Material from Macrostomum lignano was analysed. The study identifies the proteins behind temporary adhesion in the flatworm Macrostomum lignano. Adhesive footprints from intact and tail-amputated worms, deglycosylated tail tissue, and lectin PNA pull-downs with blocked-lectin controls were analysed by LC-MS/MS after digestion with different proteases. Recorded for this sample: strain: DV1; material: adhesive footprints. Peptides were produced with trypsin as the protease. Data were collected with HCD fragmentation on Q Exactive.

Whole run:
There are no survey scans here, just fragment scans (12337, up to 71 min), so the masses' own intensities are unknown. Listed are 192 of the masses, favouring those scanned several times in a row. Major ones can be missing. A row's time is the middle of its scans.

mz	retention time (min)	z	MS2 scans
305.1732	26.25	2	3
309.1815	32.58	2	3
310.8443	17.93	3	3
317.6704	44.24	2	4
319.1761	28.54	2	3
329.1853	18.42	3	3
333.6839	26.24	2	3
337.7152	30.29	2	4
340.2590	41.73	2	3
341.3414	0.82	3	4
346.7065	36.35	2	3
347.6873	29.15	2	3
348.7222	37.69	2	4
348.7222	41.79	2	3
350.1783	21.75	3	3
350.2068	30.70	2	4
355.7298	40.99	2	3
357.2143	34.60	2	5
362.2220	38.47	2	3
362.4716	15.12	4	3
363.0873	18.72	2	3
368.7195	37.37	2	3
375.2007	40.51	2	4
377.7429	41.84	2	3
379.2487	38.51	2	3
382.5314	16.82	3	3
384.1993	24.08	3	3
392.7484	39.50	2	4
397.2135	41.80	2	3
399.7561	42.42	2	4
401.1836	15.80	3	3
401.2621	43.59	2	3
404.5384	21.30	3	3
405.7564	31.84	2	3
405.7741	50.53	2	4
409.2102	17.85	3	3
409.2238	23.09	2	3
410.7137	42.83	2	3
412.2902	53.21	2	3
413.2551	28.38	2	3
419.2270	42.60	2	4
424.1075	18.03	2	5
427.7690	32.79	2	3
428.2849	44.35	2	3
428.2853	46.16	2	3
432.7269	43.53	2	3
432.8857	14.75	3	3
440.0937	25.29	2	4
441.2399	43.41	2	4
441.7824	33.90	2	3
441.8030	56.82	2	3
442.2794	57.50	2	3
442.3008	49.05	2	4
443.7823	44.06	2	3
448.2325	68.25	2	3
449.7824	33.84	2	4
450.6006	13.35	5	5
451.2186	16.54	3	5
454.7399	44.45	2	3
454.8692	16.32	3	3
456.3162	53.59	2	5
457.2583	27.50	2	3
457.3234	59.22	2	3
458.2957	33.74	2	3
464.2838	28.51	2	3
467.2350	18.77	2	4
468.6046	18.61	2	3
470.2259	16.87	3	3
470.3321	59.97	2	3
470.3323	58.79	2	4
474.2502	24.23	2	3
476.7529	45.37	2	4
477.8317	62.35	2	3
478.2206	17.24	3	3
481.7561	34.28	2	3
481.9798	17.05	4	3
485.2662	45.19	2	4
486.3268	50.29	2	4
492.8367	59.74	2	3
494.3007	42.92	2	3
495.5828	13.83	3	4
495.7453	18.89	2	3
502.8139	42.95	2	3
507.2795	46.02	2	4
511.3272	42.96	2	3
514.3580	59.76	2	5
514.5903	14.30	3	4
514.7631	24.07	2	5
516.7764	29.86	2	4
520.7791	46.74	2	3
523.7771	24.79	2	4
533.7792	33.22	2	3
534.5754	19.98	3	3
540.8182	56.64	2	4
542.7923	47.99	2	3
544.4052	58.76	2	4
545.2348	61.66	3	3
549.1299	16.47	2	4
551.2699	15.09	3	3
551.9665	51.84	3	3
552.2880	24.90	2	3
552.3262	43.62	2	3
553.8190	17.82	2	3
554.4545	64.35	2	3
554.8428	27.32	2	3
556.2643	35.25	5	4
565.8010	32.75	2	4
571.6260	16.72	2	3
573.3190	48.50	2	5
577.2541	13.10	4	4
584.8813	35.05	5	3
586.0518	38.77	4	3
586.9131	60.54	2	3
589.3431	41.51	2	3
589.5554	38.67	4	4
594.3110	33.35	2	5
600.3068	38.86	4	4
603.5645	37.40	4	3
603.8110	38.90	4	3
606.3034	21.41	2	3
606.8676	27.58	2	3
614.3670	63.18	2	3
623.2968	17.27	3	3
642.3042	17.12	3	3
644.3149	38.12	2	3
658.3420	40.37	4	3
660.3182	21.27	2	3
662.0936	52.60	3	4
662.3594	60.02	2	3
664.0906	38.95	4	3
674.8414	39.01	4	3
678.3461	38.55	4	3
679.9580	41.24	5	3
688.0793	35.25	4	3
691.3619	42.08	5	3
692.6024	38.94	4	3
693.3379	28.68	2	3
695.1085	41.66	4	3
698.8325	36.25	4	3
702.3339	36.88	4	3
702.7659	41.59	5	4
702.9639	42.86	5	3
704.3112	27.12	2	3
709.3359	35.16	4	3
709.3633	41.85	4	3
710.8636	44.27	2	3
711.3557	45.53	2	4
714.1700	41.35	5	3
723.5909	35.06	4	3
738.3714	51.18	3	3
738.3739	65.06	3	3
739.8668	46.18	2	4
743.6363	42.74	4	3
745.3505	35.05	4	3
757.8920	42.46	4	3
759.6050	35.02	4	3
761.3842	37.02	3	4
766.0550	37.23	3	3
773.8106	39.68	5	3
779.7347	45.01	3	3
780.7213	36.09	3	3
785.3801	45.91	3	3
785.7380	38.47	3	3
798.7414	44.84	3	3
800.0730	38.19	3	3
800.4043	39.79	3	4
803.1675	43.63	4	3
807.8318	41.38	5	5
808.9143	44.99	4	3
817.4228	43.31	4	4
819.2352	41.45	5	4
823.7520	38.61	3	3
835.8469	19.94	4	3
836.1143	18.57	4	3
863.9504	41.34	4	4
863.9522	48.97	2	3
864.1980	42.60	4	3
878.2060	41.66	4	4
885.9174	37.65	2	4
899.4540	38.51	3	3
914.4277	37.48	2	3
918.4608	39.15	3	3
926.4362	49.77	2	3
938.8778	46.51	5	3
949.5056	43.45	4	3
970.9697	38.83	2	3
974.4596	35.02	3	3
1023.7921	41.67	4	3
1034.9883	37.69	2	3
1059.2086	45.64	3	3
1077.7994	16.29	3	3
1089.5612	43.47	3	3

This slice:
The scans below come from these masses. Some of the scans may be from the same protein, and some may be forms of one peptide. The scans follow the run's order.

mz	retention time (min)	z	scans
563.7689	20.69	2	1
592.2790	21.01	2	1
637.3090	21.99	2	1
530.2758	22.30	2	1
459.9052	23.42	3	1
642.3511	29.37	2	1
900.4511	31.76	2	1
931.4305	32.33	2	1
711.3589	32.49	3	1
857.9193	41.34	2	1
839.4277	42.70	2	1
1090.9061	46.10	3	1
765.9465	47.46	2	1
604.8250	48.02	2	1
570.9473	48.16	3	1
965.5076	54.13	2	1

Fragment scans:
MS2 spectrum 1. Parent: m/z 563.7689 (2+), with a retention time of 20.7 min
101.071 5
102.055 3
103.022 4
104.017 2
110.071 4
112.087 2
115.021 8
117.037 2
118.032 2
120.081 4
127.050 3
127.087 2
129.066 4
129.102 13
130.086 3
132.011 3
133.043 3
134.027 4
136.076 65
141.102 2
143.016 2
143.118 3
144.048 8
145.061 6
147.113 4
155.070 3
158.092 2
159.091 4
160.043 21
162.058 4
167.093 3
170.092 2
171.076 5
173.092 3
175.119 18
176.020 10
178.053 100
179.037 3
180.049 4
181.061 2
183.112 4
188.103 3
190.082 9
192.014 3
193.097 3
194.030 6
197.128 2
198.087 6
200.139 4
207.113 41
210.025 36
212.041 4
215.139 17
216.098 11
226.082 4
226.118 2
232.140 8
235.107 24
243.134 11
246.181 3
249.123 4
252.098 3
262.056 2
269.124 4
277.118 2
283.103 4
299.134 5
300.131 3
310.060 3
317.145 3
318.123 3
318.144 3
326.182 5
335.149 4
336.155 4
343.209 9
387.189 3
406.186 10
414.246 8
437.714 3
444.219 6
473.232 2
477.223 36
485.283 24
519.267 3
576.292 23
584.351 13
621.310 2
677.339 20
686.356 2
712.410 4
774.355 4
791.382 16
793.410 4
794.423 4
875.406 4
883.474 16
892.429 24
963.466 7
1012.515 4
Assigned peaks: y1 at 175.12, y2 at 335.15, y3 at 406.19, y4 at 477.22, y5 at 576.29, y6 at 677.34, y7 at 791.38, y8 at 892.43, y9 at 963.47, b2 at 235.11, b3 at 336.16, y1-NH3 at 158.09, y2-NH3 at 318.12, y7-NH3 at 774.36, y7-H2O^2+ at 387.19, y8-NH3 at 875.41, y8-H2O^2+ at 437.71, y9-H2O^2+ at 473.23, b3-H2O at 318.14, a2 at 207.11, int(TNT-H2O) at 299.13, int(TNT) at 317.15, imm. R-NH3 at 112.09, imm. C(cam) at 133.04, imm. Y at 136.08
Candidate: YATNTVAAC[+57.0215]R, probability 99%
Protein: Peptidase S1 domain-containing protein (A0A1I8J6X0)

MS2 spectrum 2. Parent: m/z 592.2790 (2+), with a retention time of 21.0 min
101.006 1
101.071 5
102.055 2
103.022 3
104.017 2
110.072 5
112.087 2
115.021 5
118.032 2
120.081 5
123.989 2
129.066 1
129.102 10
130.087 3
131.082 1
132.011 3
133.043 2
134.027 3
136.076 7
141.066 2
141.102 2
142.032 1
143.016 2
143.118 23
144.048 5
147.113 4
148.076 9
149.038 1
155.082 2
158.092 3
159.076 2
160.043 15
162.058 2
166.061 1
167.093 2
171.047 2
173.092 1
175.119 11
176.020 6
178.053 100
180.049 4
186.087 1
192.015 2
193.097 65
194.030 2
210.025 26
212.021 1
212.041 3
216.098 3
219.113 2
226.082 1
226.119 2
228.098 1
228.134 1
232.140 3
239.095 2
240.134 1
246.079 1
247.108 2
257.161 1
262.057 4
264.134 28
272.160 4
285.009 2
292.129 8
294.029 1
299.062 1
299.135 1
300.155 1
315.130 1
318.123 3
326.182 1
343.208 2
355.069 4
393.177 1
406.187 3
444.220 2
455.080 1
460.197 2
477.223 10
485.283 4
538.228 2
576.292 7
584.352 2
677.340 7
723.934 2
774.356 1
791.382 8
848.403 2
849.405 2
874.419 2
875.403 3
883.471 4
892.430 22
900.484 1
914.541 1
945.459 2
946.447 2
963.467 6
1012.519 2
Against scan 1, this peptide measures about 57.02 Da heavier. Shared peaks include that scan's y1, y3, y4, y5, y6, y7, y8 and y9. Shifted by that mass: scan 1's b2 to 292.13, b3 to 393.18.
Assigned peaks: y1 at 175.12, y3 at 406.19, y4 at 477.22, y5 at 576.29, y6 at 677.34, y7 at 791.38, y8 at 892.43, y9 at 963.47, b2 at 292.13, b3 at 393.18, b8 at 849.41, y1-NH3 at 158.09, y2-NH3 at 318.12, y4-NH3 at 460.20, y7-NH3 at 774.36, y8-H2O at 874.42, y8-NH3 at 875.40, y9-H2O at 945.46, y9-NH3 at 946.45, a1 at 193.10, a2 at 264.13, int(TVA) at 272.16, imm. R-NH3 at 112.09, imm. C(cam) at 133.04, imm. Y at 136.08
Candidate: [+57.0215]-YATNTVAAC[+57.0215]R, probability 85%
Protein: Peptidase S1 domain-containing protein (A0A1I8J6X0)

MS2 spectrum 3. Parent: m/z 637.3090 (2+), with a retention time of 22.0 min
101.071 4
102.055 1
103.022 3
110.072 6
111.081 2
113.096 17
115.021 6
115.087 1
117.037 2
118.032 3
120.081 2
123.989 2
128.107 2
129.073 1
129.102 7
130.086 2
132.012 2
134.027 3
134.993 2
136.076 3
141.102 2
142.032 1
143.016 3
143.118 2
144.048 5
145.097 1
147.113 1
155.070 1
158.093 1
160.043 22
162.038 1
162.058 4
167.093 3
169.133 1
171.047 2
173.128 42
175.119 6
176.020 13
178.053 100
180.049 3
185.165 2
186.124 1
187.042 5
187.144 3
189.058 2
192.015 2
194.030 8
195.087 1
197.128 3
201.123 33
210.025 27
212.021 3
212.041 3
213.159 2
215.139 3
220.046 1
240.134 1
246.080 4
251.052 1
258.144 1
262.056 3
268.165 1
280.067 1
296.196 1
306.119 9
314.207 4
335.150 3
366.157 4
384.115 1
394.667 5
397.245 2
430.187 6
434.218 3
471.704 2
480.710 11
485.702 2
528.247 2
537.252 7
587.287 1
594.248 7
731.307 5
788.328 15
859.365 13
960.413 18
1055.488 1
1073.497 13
Assigned peaks: y1 at 175.12, y2 at 335.15, y3 at 434.22, y4 at 594.25, y5 at 731.31, y5^2+ at 366.16, y6 at 788.33, y6^2+ at 394.67, y7 at 859.37, y7^2+ at 430.19, y8 at 960.41, y8^2+ at 480.71, y9 at 1073.50, y9^2+ at 537.25, b2 at 201.12, b3 at 314.21, y1-NH3 at 158.09, y8-H2O^2+ at 471.70, y9-H2O at 1055.49, y9-H2O^2+ at 528.25, b3-H2O at 296.20, b4-H2O at 397.25, a2 at 173.13, imm. H at 110.07
Candidate: TVLTAGHC[+57.0215]VC[+57.0215]R, probability 99%
Protein: Peptidase S1 domain-containing protein (A0A1I8J6X0)

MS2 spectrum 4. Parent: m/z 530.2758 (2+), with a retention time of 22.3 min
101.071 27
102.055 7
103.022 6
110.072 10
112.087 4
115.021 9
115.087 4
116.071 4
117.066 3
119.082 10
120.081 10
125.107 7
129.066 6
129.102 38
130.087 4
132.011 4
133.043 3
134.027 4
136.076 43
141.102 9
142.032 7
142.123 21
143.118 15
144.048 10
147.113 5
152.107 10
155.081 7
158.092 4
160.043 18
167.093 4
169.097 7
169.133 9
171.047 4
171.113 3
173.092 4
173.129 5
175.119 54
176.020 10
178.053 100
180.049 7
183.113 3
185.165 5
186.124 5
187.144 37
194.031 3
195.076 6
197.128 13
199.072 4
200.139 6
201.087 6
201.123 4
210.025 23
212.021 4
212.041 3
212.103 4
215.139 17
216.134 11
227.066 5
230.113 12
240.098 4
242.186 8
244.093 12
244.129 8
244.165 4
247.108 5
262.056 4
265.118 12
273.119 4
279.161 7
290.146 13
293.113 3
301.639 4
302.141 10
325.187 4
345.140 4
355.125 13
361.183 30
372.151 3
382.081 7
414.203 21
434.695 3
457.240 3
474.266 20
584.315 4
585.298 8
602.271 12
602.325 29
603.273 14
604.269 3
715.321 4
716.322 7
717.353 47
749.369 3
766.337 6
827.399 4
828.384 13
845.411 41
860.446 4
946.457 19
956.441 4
Assigned peaks: y1 at 175.12, y2 at 290.15, y3 at 361.18, y4 at 474.27, y5 at 602.33, y6 at 717.35, y7 at 845.41, y8 at 946.46, b2 at 215.14, y1-NH3 at 158.09, y2-NH3 at 273.12, y4-NH3 at 457.24, y5-H2O at 584.32, y5-NH3 at 585.30, y7-H2O at 827.40, y7-NH3 at 828.38, y7-H2O^2+ at 414.20, b2-H2O at 197.13, b3-H2O at 325.19, a2 at 187.14, int(TQD) at 345.14, int(QDQ) at 372.15, imm. Q at 101.07, imm. R-NH3 at 112.09
Candidate: LTQDQLADR, probability 99%
Protein: COesterase domain-containing protein (A0A1I8I8G1)

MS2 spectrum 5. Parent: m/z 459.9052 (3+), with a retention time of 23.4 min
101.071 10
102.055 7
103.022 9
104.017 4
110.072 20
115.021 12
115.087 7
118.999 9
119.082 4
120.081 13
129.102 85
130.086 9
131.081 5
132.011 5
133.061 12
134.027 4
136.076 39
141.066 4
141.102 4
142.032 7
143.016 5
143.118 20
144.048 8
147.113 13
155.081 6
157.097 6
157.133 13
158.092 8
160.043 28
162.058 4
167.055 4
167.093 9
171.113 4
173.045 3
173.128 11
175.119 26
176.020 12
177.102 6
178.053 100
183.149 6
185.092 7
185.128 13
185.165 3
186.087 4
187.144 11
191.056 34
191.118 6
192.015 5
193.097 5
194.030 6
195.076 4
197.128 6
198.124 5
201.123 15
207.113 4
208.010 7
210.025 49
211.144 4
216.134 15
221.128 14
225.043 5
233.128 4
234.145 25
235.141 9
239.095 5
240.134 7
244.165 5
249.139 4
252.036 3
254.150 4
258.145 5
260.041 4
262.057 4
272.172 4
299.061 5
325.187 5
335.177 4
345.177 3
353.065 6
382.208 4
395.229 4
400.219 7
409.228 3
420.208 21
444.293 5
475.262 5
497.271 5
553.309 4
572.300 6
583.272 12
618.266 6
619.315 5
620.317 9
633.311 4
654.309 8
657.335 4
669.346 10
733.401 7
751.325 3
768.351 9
Assigned peaks: y1 at 147.11, y2 at 234.15, y4 at 420.21, y5 at 583.27, y6 at 654.31, y7 at 768.35, b2 at 216.13, b3^2+ at 157.10, b4 at 400.22, b5 at 497.27, b5^2+ at 249.14, y1-H2O at 129.10, y1-NH3 at 130.09, y3-H2O at 345.18, y7-NH3 at 751.33, b2-H2O at 198.12, b4-H2O at 382.21, b5-H2O^2+ at 240.13, imm. E at 102.06, imm. Y at 136.08
Candidate: SKPSPLNAYGESK, probability 99%
Protein: Methionine adenosyltransferase 2 subunit beta (A0A1I8FXB9)

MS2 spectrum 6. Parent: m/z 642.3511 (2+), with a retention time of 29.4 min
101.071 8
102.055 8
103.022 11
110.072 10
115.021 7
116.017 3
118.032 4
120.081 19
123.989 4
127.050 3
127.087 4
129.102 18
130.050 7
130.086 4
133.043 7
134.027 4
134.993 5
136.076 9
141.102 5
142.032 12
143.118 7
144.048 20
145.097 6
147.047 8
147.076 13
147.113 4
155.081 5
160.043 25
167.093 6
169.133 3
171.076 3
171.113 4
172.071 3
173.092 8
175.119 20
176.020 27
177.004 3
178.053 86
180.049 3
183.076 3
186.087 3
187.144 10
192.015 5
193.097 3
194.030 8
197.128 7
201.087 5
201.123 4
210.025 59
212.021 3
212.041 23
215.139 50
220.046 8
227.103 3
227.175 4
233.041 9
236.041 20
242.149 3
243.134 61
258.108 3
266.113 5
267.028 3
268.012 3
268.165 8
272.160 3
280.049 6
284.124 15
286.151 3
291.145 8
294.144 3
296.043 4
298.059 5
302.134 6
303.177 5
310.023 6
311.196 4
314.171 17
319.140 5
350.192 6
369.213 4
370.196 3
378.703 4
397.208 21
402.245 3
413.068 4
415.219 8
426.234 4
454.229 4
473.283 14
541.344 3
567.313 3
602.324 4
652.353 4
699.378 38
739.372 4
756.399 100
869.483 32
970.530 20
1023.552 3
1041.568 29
Assigned peaks: y1 at 175.12, y2 at 303.18, y3 at 402.25, y4 at 473.28, y5 at 602.32, y6 at 699.38, y6^2+ at 350.19, y7 at 756.40, y7^2+ at 378.70, y8 at 869.48, y9 at 970.53, y10 at 1041.57, b2 at 243.13, b3 at 314.17, b4 at 415.22, y2-NH3 at 286.15, y7-NH3 at 739.37, y10-H2O at 1023.55, b4-H2O at 397.21, b6-H2O at 567.31, a2 at 215.14, int(GP-CO) at 127.09, int(LG-CO) at 143.12, int(AT-CO) at 145.10, int(GP) at 155.08, int(LG) at 171.11, int(AT) at 173.09, int(EA-H2O) at 183.08, int(EA) at 201.09, int(PE) at 227.10, int(GPE-H2O) at 266.11, int(LGP) at 268.17, int(TLG) at 272.16, int(GPE) at 284.12, int(EAT) at 302.13, int(TLGP) at 369.21, imm. Q at 101.07, imm. E at 102.06
Candidate: LEATLGPEAVQR, probability 99%
Protein: Methionine adenosyltransferase 2 subunit beta (A0A1I8FXB9)

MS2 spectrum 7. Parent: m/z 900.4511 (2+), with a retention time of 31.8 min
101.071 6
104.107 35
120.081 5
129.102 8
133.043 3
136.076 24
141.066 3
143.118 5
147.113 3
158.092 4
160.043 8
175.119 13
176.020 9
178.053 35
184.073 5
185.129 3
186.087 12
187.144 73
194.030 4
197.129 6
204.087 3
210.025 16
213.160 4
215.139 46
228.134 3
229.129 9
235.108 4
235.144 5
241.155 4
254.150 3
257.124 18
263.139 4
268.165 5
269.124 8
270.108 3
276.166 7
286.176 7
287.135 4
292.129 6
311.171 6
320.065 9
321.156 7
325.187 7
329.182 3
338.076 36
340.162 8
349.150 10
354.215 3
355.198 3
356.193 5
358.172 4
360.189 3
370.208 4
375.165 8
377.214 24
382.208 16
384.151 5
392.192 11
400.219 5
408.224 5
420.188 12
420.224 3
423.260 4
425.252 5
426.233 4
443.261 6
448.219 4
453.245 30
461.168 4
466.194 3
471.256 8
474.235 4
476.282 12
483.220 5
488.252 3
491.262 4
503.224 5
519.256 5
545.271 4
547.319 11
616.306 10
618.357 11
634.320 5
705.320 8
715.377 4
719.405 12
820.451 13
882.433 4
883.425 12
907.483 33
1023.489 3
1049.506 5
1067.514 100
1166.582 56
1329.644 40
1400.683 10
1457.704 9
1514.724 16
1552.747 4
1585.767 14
Assigned peaks: y1 at 175.12, y2 at 276.17, y3 at 377.21, y4 at 476.28, y5 at 547.32, y6 at 618.36, y7 at 719.41, y8 at 820.45, y9 at 907.48, y10 at 1067.51, y11 at 1166.58, y12 at 1329.64, y13 at 1400.68, y14 at 1457.70, y15 at 1514.72, y16 at 1585.77, b2 at 215.14, b3 at 286.18, b5 at 400.22, b6 at 471.26, b7 at 634.32, y1-NH3 at 158.09, y3-NH3 at 360.19, y10-H2O at 1049.51, b2-H2O at 197.13, b3-H2O at 268.17, b4-H2O at 325.19, b5-H2O at 382.21, b6-H2O at 453.25, b7-H2O at 616.31, b8-H2O at 715.38, a2 at 187.14, a6 at 443.26, int(LA) at 185.13, int(AGG) at 186.09, int(AY) at 235.11, int(YV-CO) at 235.14, int(AGGA) at 257.12, int(YV) at 263.14, int(GAY) at 292.13, int(GGAY) at 349.15, imm. C(cam) at 133.04, imm. Y at 136.08
Candidate: TLAGGAYVC[+57.0215]STTAAVTTR, probability 99%
Protein: Ribosomal protein L37a (BOX15_Mlig029688g2, A0A267F9T5)

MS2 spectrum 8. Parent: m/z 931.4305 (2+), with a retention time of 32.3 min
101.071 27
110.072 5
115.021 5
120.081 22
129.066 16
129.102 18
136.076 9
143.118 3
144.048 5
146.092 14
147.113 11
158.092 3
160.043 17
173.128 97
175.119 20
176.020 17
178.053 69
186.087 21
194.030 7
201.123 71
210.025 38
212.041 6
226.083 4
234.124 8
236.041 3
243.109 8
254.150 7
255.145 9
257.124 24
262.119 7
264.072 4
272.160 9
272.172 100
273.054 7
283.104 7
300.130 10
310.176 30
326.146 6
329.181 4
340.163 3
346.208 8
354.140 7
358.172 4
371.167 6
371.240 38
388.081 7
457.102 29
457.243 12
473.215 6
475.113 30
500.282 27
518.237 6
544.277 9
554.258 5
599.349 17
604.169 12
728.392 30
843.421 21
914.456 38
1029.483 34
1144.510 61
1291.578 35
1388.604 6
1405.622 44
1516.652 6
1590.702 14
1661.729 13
Assigned peaks: y1 at 175.12, y2 at 272.17, y3 at 371.24, y4 at 500.28, y5 at 599.35, y6 at 728.39, y7 at 843.42, y8 at 914.46, y9 at 1029.48, y10 at 1144.51, y11 at 1291.58, y12 at 1405.62, y15 at 1661.73, b2 at 201.12, b3 at 272.16, b4 at 329.18, b5 at 457.24, b15 at 1590.70, y1-NH3 at 158.09, y2-NH3 at 255.15, y12-NH3 at 1388.60, y13-NH3 at 1516.65, b3-H2O at 254.15, b6-NH3 at 554.26, a2 at 173.13, int(AG) at 129.07, int(GQ) at 186.09, int(NF-CO) at 234.12, int(QN) at 243.11, int(AGQ) at 257.12, int(NF) at 262.12, int(GQN) at 300.13, int(AGQN) at 371.17, imm. Q at 101.07, imm. F at 120.08
Candidate: TVAGQNFDDADEVEVPR, probability 99%
Protein: Uncharacterized protein (BOX15_Mlig019293g1, A0A267E0S6)

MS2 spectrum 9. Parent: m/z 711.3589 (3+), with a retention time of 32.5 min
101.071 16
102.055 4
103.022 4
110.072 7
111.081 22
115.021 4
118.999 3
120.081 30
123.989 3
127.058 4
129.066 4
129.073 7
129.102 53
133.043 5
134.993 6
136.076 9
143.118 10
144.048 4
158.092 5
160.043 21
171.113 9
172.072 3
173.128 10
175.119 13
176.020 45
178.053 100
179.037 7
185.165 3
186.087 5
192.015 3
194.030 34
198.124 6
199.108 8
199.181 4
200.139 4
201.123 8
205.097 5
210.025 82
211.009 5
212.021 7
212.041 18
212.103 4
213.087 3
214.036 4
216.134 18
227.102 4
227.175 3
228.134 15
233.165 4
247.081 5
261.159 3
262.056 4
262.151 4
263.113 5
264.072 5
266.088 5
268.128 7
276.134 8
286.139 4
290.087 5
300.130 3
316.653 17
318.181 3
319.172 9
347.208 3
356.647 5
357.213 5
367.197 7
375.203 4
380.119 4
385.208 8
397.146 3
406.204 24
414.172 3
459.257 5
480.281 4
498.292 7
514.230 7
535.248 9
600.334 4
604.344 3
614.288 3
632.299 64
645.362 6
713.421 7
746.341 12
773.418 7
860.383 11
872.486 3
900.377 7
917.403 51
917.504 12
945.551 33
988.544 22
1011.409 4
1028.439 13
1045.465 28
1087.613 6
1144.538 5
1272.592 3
Assigned peaks: y1 at 175.12, y2 at 262.15, y3 at 319.17, y4 at 406.20, y5 at 535.25, y5^2+ at 268.13, y6 at 632.30, y6^2+ at 316.65, y7 at 746.34, y8 at 860.38, y9 at 917.40, y10 at 1045.47, y11 at 1144.54, y13 at 1272.59, b2 at 216.13, b6 at 600.33, b7 at 713.42, b7^2+ at 357.21, b9 at 917.50, b9^2+ at 459.26, b10 at 988.54, b11 at 1087.61, y1-NH3 at 158.09, y6-H2O at 614.29, y9-NH3 at 900.38, y10-NH3 at 1028.44, y10-H2O^2+ at 514.23, b2-H2O at 198.12, b2-NH3 at 199.11, int(GAV) at 228.13, int(FGA) at 276.13, int(PTS) at 286.14, int(QGN) at 300.13, int(LFG) at 318.18, int(FGAV) at 375.20, int(PTSV) at 385.21, int(QGNN) at 414.17, int(PTSVL) at 498.29, int(PTSVLF) at 645.36, imm. Q at 101.07, imm. E at 102.06, imm. F at 120.08
Candidate: SKPTSVLFGAVQGNNPESGSR, probability 99%
Protein: Peptidase S1 domain-containing protein (A0A1I8J6X0)

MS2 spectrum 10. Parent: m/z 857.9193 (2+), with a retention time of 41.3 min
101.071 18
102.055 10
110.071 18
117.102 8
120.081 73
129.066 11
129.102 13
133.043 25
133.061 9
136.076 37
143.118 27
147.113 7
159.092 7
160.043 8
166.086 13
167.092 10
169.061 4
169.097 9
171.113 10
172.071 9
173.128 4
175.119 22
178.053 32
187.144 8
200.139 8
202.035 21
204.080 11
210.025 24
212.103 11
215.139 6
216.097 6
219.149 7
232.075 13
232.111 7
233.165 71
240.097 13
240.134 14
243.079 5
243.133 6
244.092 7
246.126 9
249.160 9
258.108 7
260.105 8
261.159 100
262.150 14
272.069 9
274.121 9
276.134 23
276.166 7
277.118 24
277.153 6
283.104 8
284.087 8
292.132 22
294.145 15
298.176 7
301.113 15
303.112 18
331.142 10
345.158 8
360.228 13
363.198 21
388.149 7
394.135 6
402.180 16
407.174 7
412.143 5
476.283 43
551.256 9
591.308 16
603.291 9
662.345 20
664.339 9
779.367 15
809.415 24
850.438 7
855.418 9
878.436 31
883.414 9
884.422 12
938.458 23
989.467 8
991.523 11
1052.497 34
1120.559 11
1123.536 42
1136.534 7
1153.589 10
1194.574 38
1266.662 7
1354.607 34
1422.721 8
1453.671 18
Assigned peaks: y1 at 175.12, y2 at 276.17, y3 at 363.20, y4 at 476.28, y5 at 591.31, y7 at 809.42, y8 at 938.46, y11 at 1194.57, y12 at 1354.61, y13 at 1453.67, b2 at 261.16, b3 at 360.23, a2 at 233.17, int(C[+57.0215]AA) at 303.11, int(VC[+57.0215]A) at 331.14, int(VC[+57.0215]AA) at 402.18, int(FVC[+57.0215]) at 407.17, imm. E at 102.06, imm. F at 120.08, imm. C(cam) at 133.04
Candidate: LFVC[+57.0215]AANEFADLSTR as its M+1 isotope, probability 99%
Protein: a variant or close relative of COesterase domain-containing protein (A0A1I8I8G1)

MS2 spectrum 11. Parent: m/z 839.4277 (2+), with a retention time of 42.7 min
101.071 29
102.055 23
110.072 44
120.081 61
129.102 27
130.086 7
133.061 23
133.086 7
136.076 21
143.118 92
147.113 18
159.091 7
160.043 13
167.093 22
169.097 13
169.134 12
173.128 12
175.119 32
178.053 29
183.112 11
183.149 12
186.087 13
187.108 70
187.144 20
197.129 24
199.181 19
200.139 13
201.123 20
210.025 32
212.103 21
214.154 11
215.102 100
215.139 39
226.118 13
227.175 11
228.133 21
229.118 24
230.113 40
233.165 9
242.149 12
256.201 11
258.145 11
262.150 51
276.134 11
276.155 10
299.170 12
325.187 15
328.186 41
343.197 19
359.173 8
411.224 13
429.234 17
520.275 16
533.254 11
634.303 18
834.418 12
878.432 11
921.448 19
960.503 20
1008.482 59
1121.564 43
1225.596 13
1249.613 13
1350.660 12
Assigned peaks: y1 at 147.11, y2 at 276.16, y4 at 533.25, y5 at 634.30, y7 at 834.42, y8 at 921.45, y9 at 1008.48, y10 at 1121.56, y11 at 1249.61, y12 at 1350.66, b2 at 215.10, b3 at 328.19, b4 at 429.23, y1-H2O at 129.10, y1-NH3 at 130.09, y2-H2O at 258.15, b4-H2O at 411.22, a2 at 187.11, int(LTQ-H2O) at 325.19, int(LTQ) at 343.20, imm. Q at 101.07, imm. E at 102.06
Candidate: DVLTQISSSLTEQEK, probability 99%
Protein: Caprin-1_dimer domain-containing protein (A0A1I8G4E3)

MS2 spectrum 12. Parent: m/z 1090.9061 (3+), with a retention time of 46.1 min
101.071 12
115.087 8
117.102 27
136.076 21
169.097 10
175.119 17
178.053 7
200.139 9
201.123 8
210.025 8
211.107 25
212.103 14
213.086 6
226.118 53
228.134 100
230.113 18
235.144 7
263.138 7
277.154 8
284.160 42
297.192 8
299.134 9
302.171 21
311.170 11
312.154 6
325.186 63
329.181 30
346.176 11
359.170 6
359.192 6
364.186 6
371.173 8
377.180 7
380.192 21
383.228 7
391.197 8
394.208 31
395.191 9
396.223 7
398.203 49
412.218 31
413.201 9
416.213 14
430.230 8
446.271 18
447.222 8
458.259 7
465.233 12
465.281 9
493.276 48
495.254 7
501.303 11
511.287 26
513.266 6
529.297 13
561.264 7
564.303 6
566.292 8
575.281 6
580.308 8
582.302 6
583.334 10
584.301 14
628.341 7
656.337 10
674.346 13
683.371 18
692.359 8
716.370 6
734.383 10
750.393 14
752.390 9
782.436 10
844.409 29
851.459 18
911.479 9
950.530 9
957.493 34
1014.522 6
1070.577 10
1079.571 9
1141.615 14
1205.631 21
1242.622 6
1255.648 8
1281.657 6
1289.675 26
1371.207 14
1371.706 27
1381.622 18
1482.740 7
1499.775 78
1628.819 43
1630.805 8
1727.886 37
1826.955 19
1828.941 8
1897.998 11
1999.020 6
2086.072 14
Assigned peaks: y1 at 175.12, y4 at 446.27, y5 at 583.33, y7 at 844.41, y9 at 1070.58, y10 at 1141.62, y11 at 1255.65, y13 at 1499.78, y13^2+ at 750.39, y14 at 1628.82, y15 at 1727.89, y16 at 1826.96, y17 at 1898.00, y19 at 2086.07, y22^2+ at 1205.63, y24^2+ at 1289.68, y25^2+ at 1371.21, b2 at 228.13, b3 at 329.18, b4 at 416.21, b5 at 529.30, b6 at 692.36, y13-NH3 at 1482.74, b2-NH3 at 211.11, b3-H2O at 311.17, b3-NH3 at 312.15, b4-H2O at 398.20, b5-H2O at 511.29, b6-H2O at 674.35, a2 at 200.14, a5 at 501.30, int(PA) at 169.10, int(SI) at 201.12, int(QT-H2O) at 212.10, int(PQ) at 226.12, int(QT) at 230.11, int(IY) at 277.15, int(TSI-H2O) at 284.16, int(TSI) at 302.17, int(PQV) at 325.19, int(SIY-H2O) at 346.18, int(PFN) at 359.17, int(VSTA) at 359.19, int(SIY) at 364.19, int(PAPQ) at 394.21, int(APQV) at 396.22, int(PQVS) at 412.22, int(QTSI) at 430.23, int(TSIY) at 465.23, int(PAPQV) at 493.28, int(PQVST) at 513.27, int(PAPQVS) at 580.31, int(PQVSTA) at 584.30, imm. Q at 101.07, imm. Y at 136.08, y25^2+ 13C at 1371.71
Candidate: VQTSIYPAPQVSTAVVEPFNAILC[+57.0215]THGTLR as its M+1 isotope, probability 99%
Protein: Tubulin alpha chain (BOX15_Mlig018767g1, A0A267EC69)

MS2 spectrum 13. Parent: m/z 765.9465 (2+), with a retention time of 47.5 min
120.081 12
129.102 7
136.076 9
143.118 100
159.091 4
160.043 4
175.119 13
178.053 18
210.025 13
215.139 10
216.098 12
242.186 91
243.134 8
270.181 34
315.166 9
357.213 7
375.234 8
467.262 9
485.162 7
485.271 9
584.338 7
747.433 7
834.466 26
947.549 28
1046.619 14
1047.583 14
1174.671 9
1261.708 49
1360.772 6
Assigned peaks: y1 at 175.12, y3 at 375.23, y7 at 747.43, y8 at 834.47, y9 at 947.55, y10 at 1046.62, y11 at 1174.67, y12 at 1261.71, y13 at 1360.77, b2 at 270.18, b3 at 357.21, b4 at 485.27, b5 at 584.34, b4-H2O at 467.26, a1 at 143.12, a2 at 242.19, int(LT) at 215.14, int(SQ) at 216.10, int(VSQ) at 315.17
Candidate: [+57.0215]-LVSQVISSLTASLR, probability 80%
Protein: a variant or close relative of Tubulin alpha chain (BOX15_Mlig018767g1, A0A267EC69), if the peptide is right

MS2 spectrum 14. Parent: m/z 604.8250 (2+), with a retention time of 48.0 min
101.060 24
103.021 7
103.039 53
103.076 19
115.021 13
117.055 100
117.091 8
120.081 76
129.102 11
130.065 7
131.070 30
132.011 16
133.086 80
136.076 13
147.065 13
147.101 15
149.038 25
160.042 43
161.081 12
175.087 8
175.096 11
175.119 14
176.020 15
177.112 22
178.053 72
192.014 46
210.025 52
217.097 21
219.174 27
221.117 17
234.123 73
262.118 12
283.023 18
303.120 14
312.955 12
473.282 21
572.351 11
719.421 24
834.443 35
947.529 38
Assigned peaks: y1 at 175.12, y4 at 473.28, y5 at 572.35, y6 at 719.42, y7 at 834.44, y8 at 947.53, b2 at 262.12, a2 at 234.12, imm. F at 120.08
Candidate: NFLDFVLANR, probability 99%
Protein: Ribonucleoside-diphosphate reductase (A0A1I8GFJ1)

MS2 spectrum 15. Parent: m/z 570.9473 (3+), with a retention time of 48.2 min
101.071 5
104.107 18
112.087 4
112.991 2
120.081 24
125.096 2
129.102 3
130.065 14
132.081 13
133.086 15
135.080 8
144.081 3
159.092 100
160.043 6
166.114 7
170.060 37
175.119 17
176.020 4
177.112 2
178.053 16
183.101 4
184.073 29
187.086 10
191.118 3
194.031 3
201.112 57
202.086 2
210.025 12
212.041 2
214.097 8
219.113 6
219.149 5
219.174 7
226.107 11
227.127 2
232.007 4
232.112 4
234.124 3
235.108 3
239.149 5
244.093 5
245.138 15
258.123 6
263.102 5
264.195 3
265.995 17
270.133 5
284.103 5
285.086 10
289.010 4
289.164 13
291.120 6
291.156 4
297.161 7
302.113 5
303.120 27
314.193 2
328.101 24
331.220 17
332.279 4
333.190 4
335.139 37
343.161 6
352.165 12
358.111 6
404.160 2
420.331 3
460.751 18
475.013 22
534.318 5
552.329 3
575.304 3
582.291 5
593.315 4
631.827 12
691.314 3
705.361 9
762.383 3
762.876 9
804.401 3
Assigned peaks: y1 at 175.12, y2 at 331.22, y2^2+ at 166.11, y4 at 593.32, y4^2+ at 297.16, y7^2+ at 460.75, y9^2+ at 582.29, y10^2+ at 631.83, y11^2+ at 705.36, y12^2+ at 762.88, b2 at 302.11, y2-NH3 at 314.19, y4-H2O at 575.30, y5-NH3 at 691.31, y6-NH3 at 804.40, b2-H2O at 284.10, int(VQD) at 343.16, imm. Q at 101.07, imm. R-NH3 at 112.09, imm. F at 120.08, imm. W at 159.09
Candidate: WDFVQDVLDFDRR, probability 98%
Protein: COesterase domain-containing protein (A0A1I8I8G1)

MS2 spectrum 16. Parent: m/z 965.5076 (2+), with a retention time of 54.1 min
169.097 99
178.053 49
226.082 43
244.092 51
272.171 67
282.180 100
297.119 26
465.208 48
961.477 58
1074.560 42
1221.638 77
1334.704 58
Assigned peaks: y9 at 961.48, y10 at 1074.56, y11 at 1221.64, y12 at 1334.70, b2 at 244.09, b2-H2O at 226.08, b3-H2O at 297.12, b5-H2O at 465.21, int(AP) at 169.10, int(PAI) at 282.18
Candidate: ENAPAIIFIDEVDAIATK, probability 90%
Protein: Uncharacterized protein (BOX15_Mlig012618g1, A0A267G7Z6)

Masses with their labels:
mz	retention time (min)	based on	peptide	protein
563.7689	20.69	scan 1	YATNTVAAC[+57.0215]R	Peptidase S1 domain-containing protein (A0A1I8J6X0)
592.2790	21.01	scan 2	[+57.0215]-YATNTVAAC[+57.0215]R	Peptidase S1 domain-containing protein (A0A1I8J6X0)
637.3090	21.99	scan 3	TVLTAGHC[+57.0215]VC[+57.0215]R	Peptidase S1 domain-containing protein (A0A1I8J6X0)
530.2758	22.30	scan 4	LTQDQLADR	COesterase domain-containing protein (A0A1I8I8G1)
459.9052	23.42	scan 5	SKPSPLNAYGESK	Methionine adenosyltransferase 2 subunit beta (A0A1I8FXB9)
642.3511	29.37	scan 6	LEATLGPEAVQR	Methionine adenosyltransferase 2 subunit beta (A0A1I8FXB9)
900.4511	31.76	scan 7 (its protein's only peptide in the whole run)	TLAGGAYVC[+57.0215]STTAAVTTR	Ribosomal protein L37a (A0A267F9T5) (rests on one peptide)
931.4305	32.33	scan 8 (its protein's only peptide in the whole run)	TVAGQNFDDADEVEVPR	Uncharacterized protein (A0A267E0S6) (rests on one peptide)
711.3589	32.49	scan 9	SKPTSVLFGAVQGNNPESGSR	Peptidase S1 domain-containing protein (A0A1I8J6X0)
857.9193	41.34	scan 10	LFVC[+57.0215]AANEFADLSTR as its M+1 isotope	a variant or close relative of COesterase domain-containing protein (A0A1I8I8G1)
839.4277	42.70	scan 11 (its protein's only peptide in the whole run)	DVLTQISSSLTEQEK	Caprin-1_dimer domain-containing protein (A0A1I8G4E3) (rests on one peptide)
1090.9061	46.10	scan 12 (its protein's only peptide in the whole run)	VQTSIYPAPQVSTAVVEPFNAILC[+57.0215]THGTLR as its M+1 isotope	Tubulin alpha chain (A0A267EC69) (rests on one peptide)
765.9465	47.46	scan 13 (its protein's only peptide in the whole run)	[+57.0215]-LVSQVISSLTASLR (uncertain)	a variant or close relative of Tubulin alpha chain (A0A267EC69), if the peptide is right (rests on one peptide)
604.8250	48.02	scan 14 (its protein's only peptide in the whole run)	NFLDFVLANR	Ribonucleoside-diphosphate reductase (A0A1I8GFJ1) (rests on one peptide)
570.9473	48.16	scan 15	WDFVQDVLDFDRR	COesterase domain-containing protein (A0A1I8I8G1)
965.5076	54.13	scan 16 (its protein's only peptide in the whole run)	ENAPAIIFIDEVDAIATK	Uncharacterized protein (A0A267G7Z6) (rests on one peptide)

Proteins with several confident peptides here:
- Scans 1, 2, 3 and 9: 3 peptides of Peptidase S1 domain-containing protein (A0A1I8J6X0). These scans cover residues 51-82 and 157-166 of its 231 residues.
- Scans 4, 10 and 15: 3 peptides of COesterase domain-containing protein (A0A1I8I8G1) or of its close relatives.
- Scans 5 and 6: 2 peptides of Methionine adenosyltransferase 2 subunit beta (A0A1I8FXB9). These scans cover residues 129-141 and 274-285 of its 300 residues.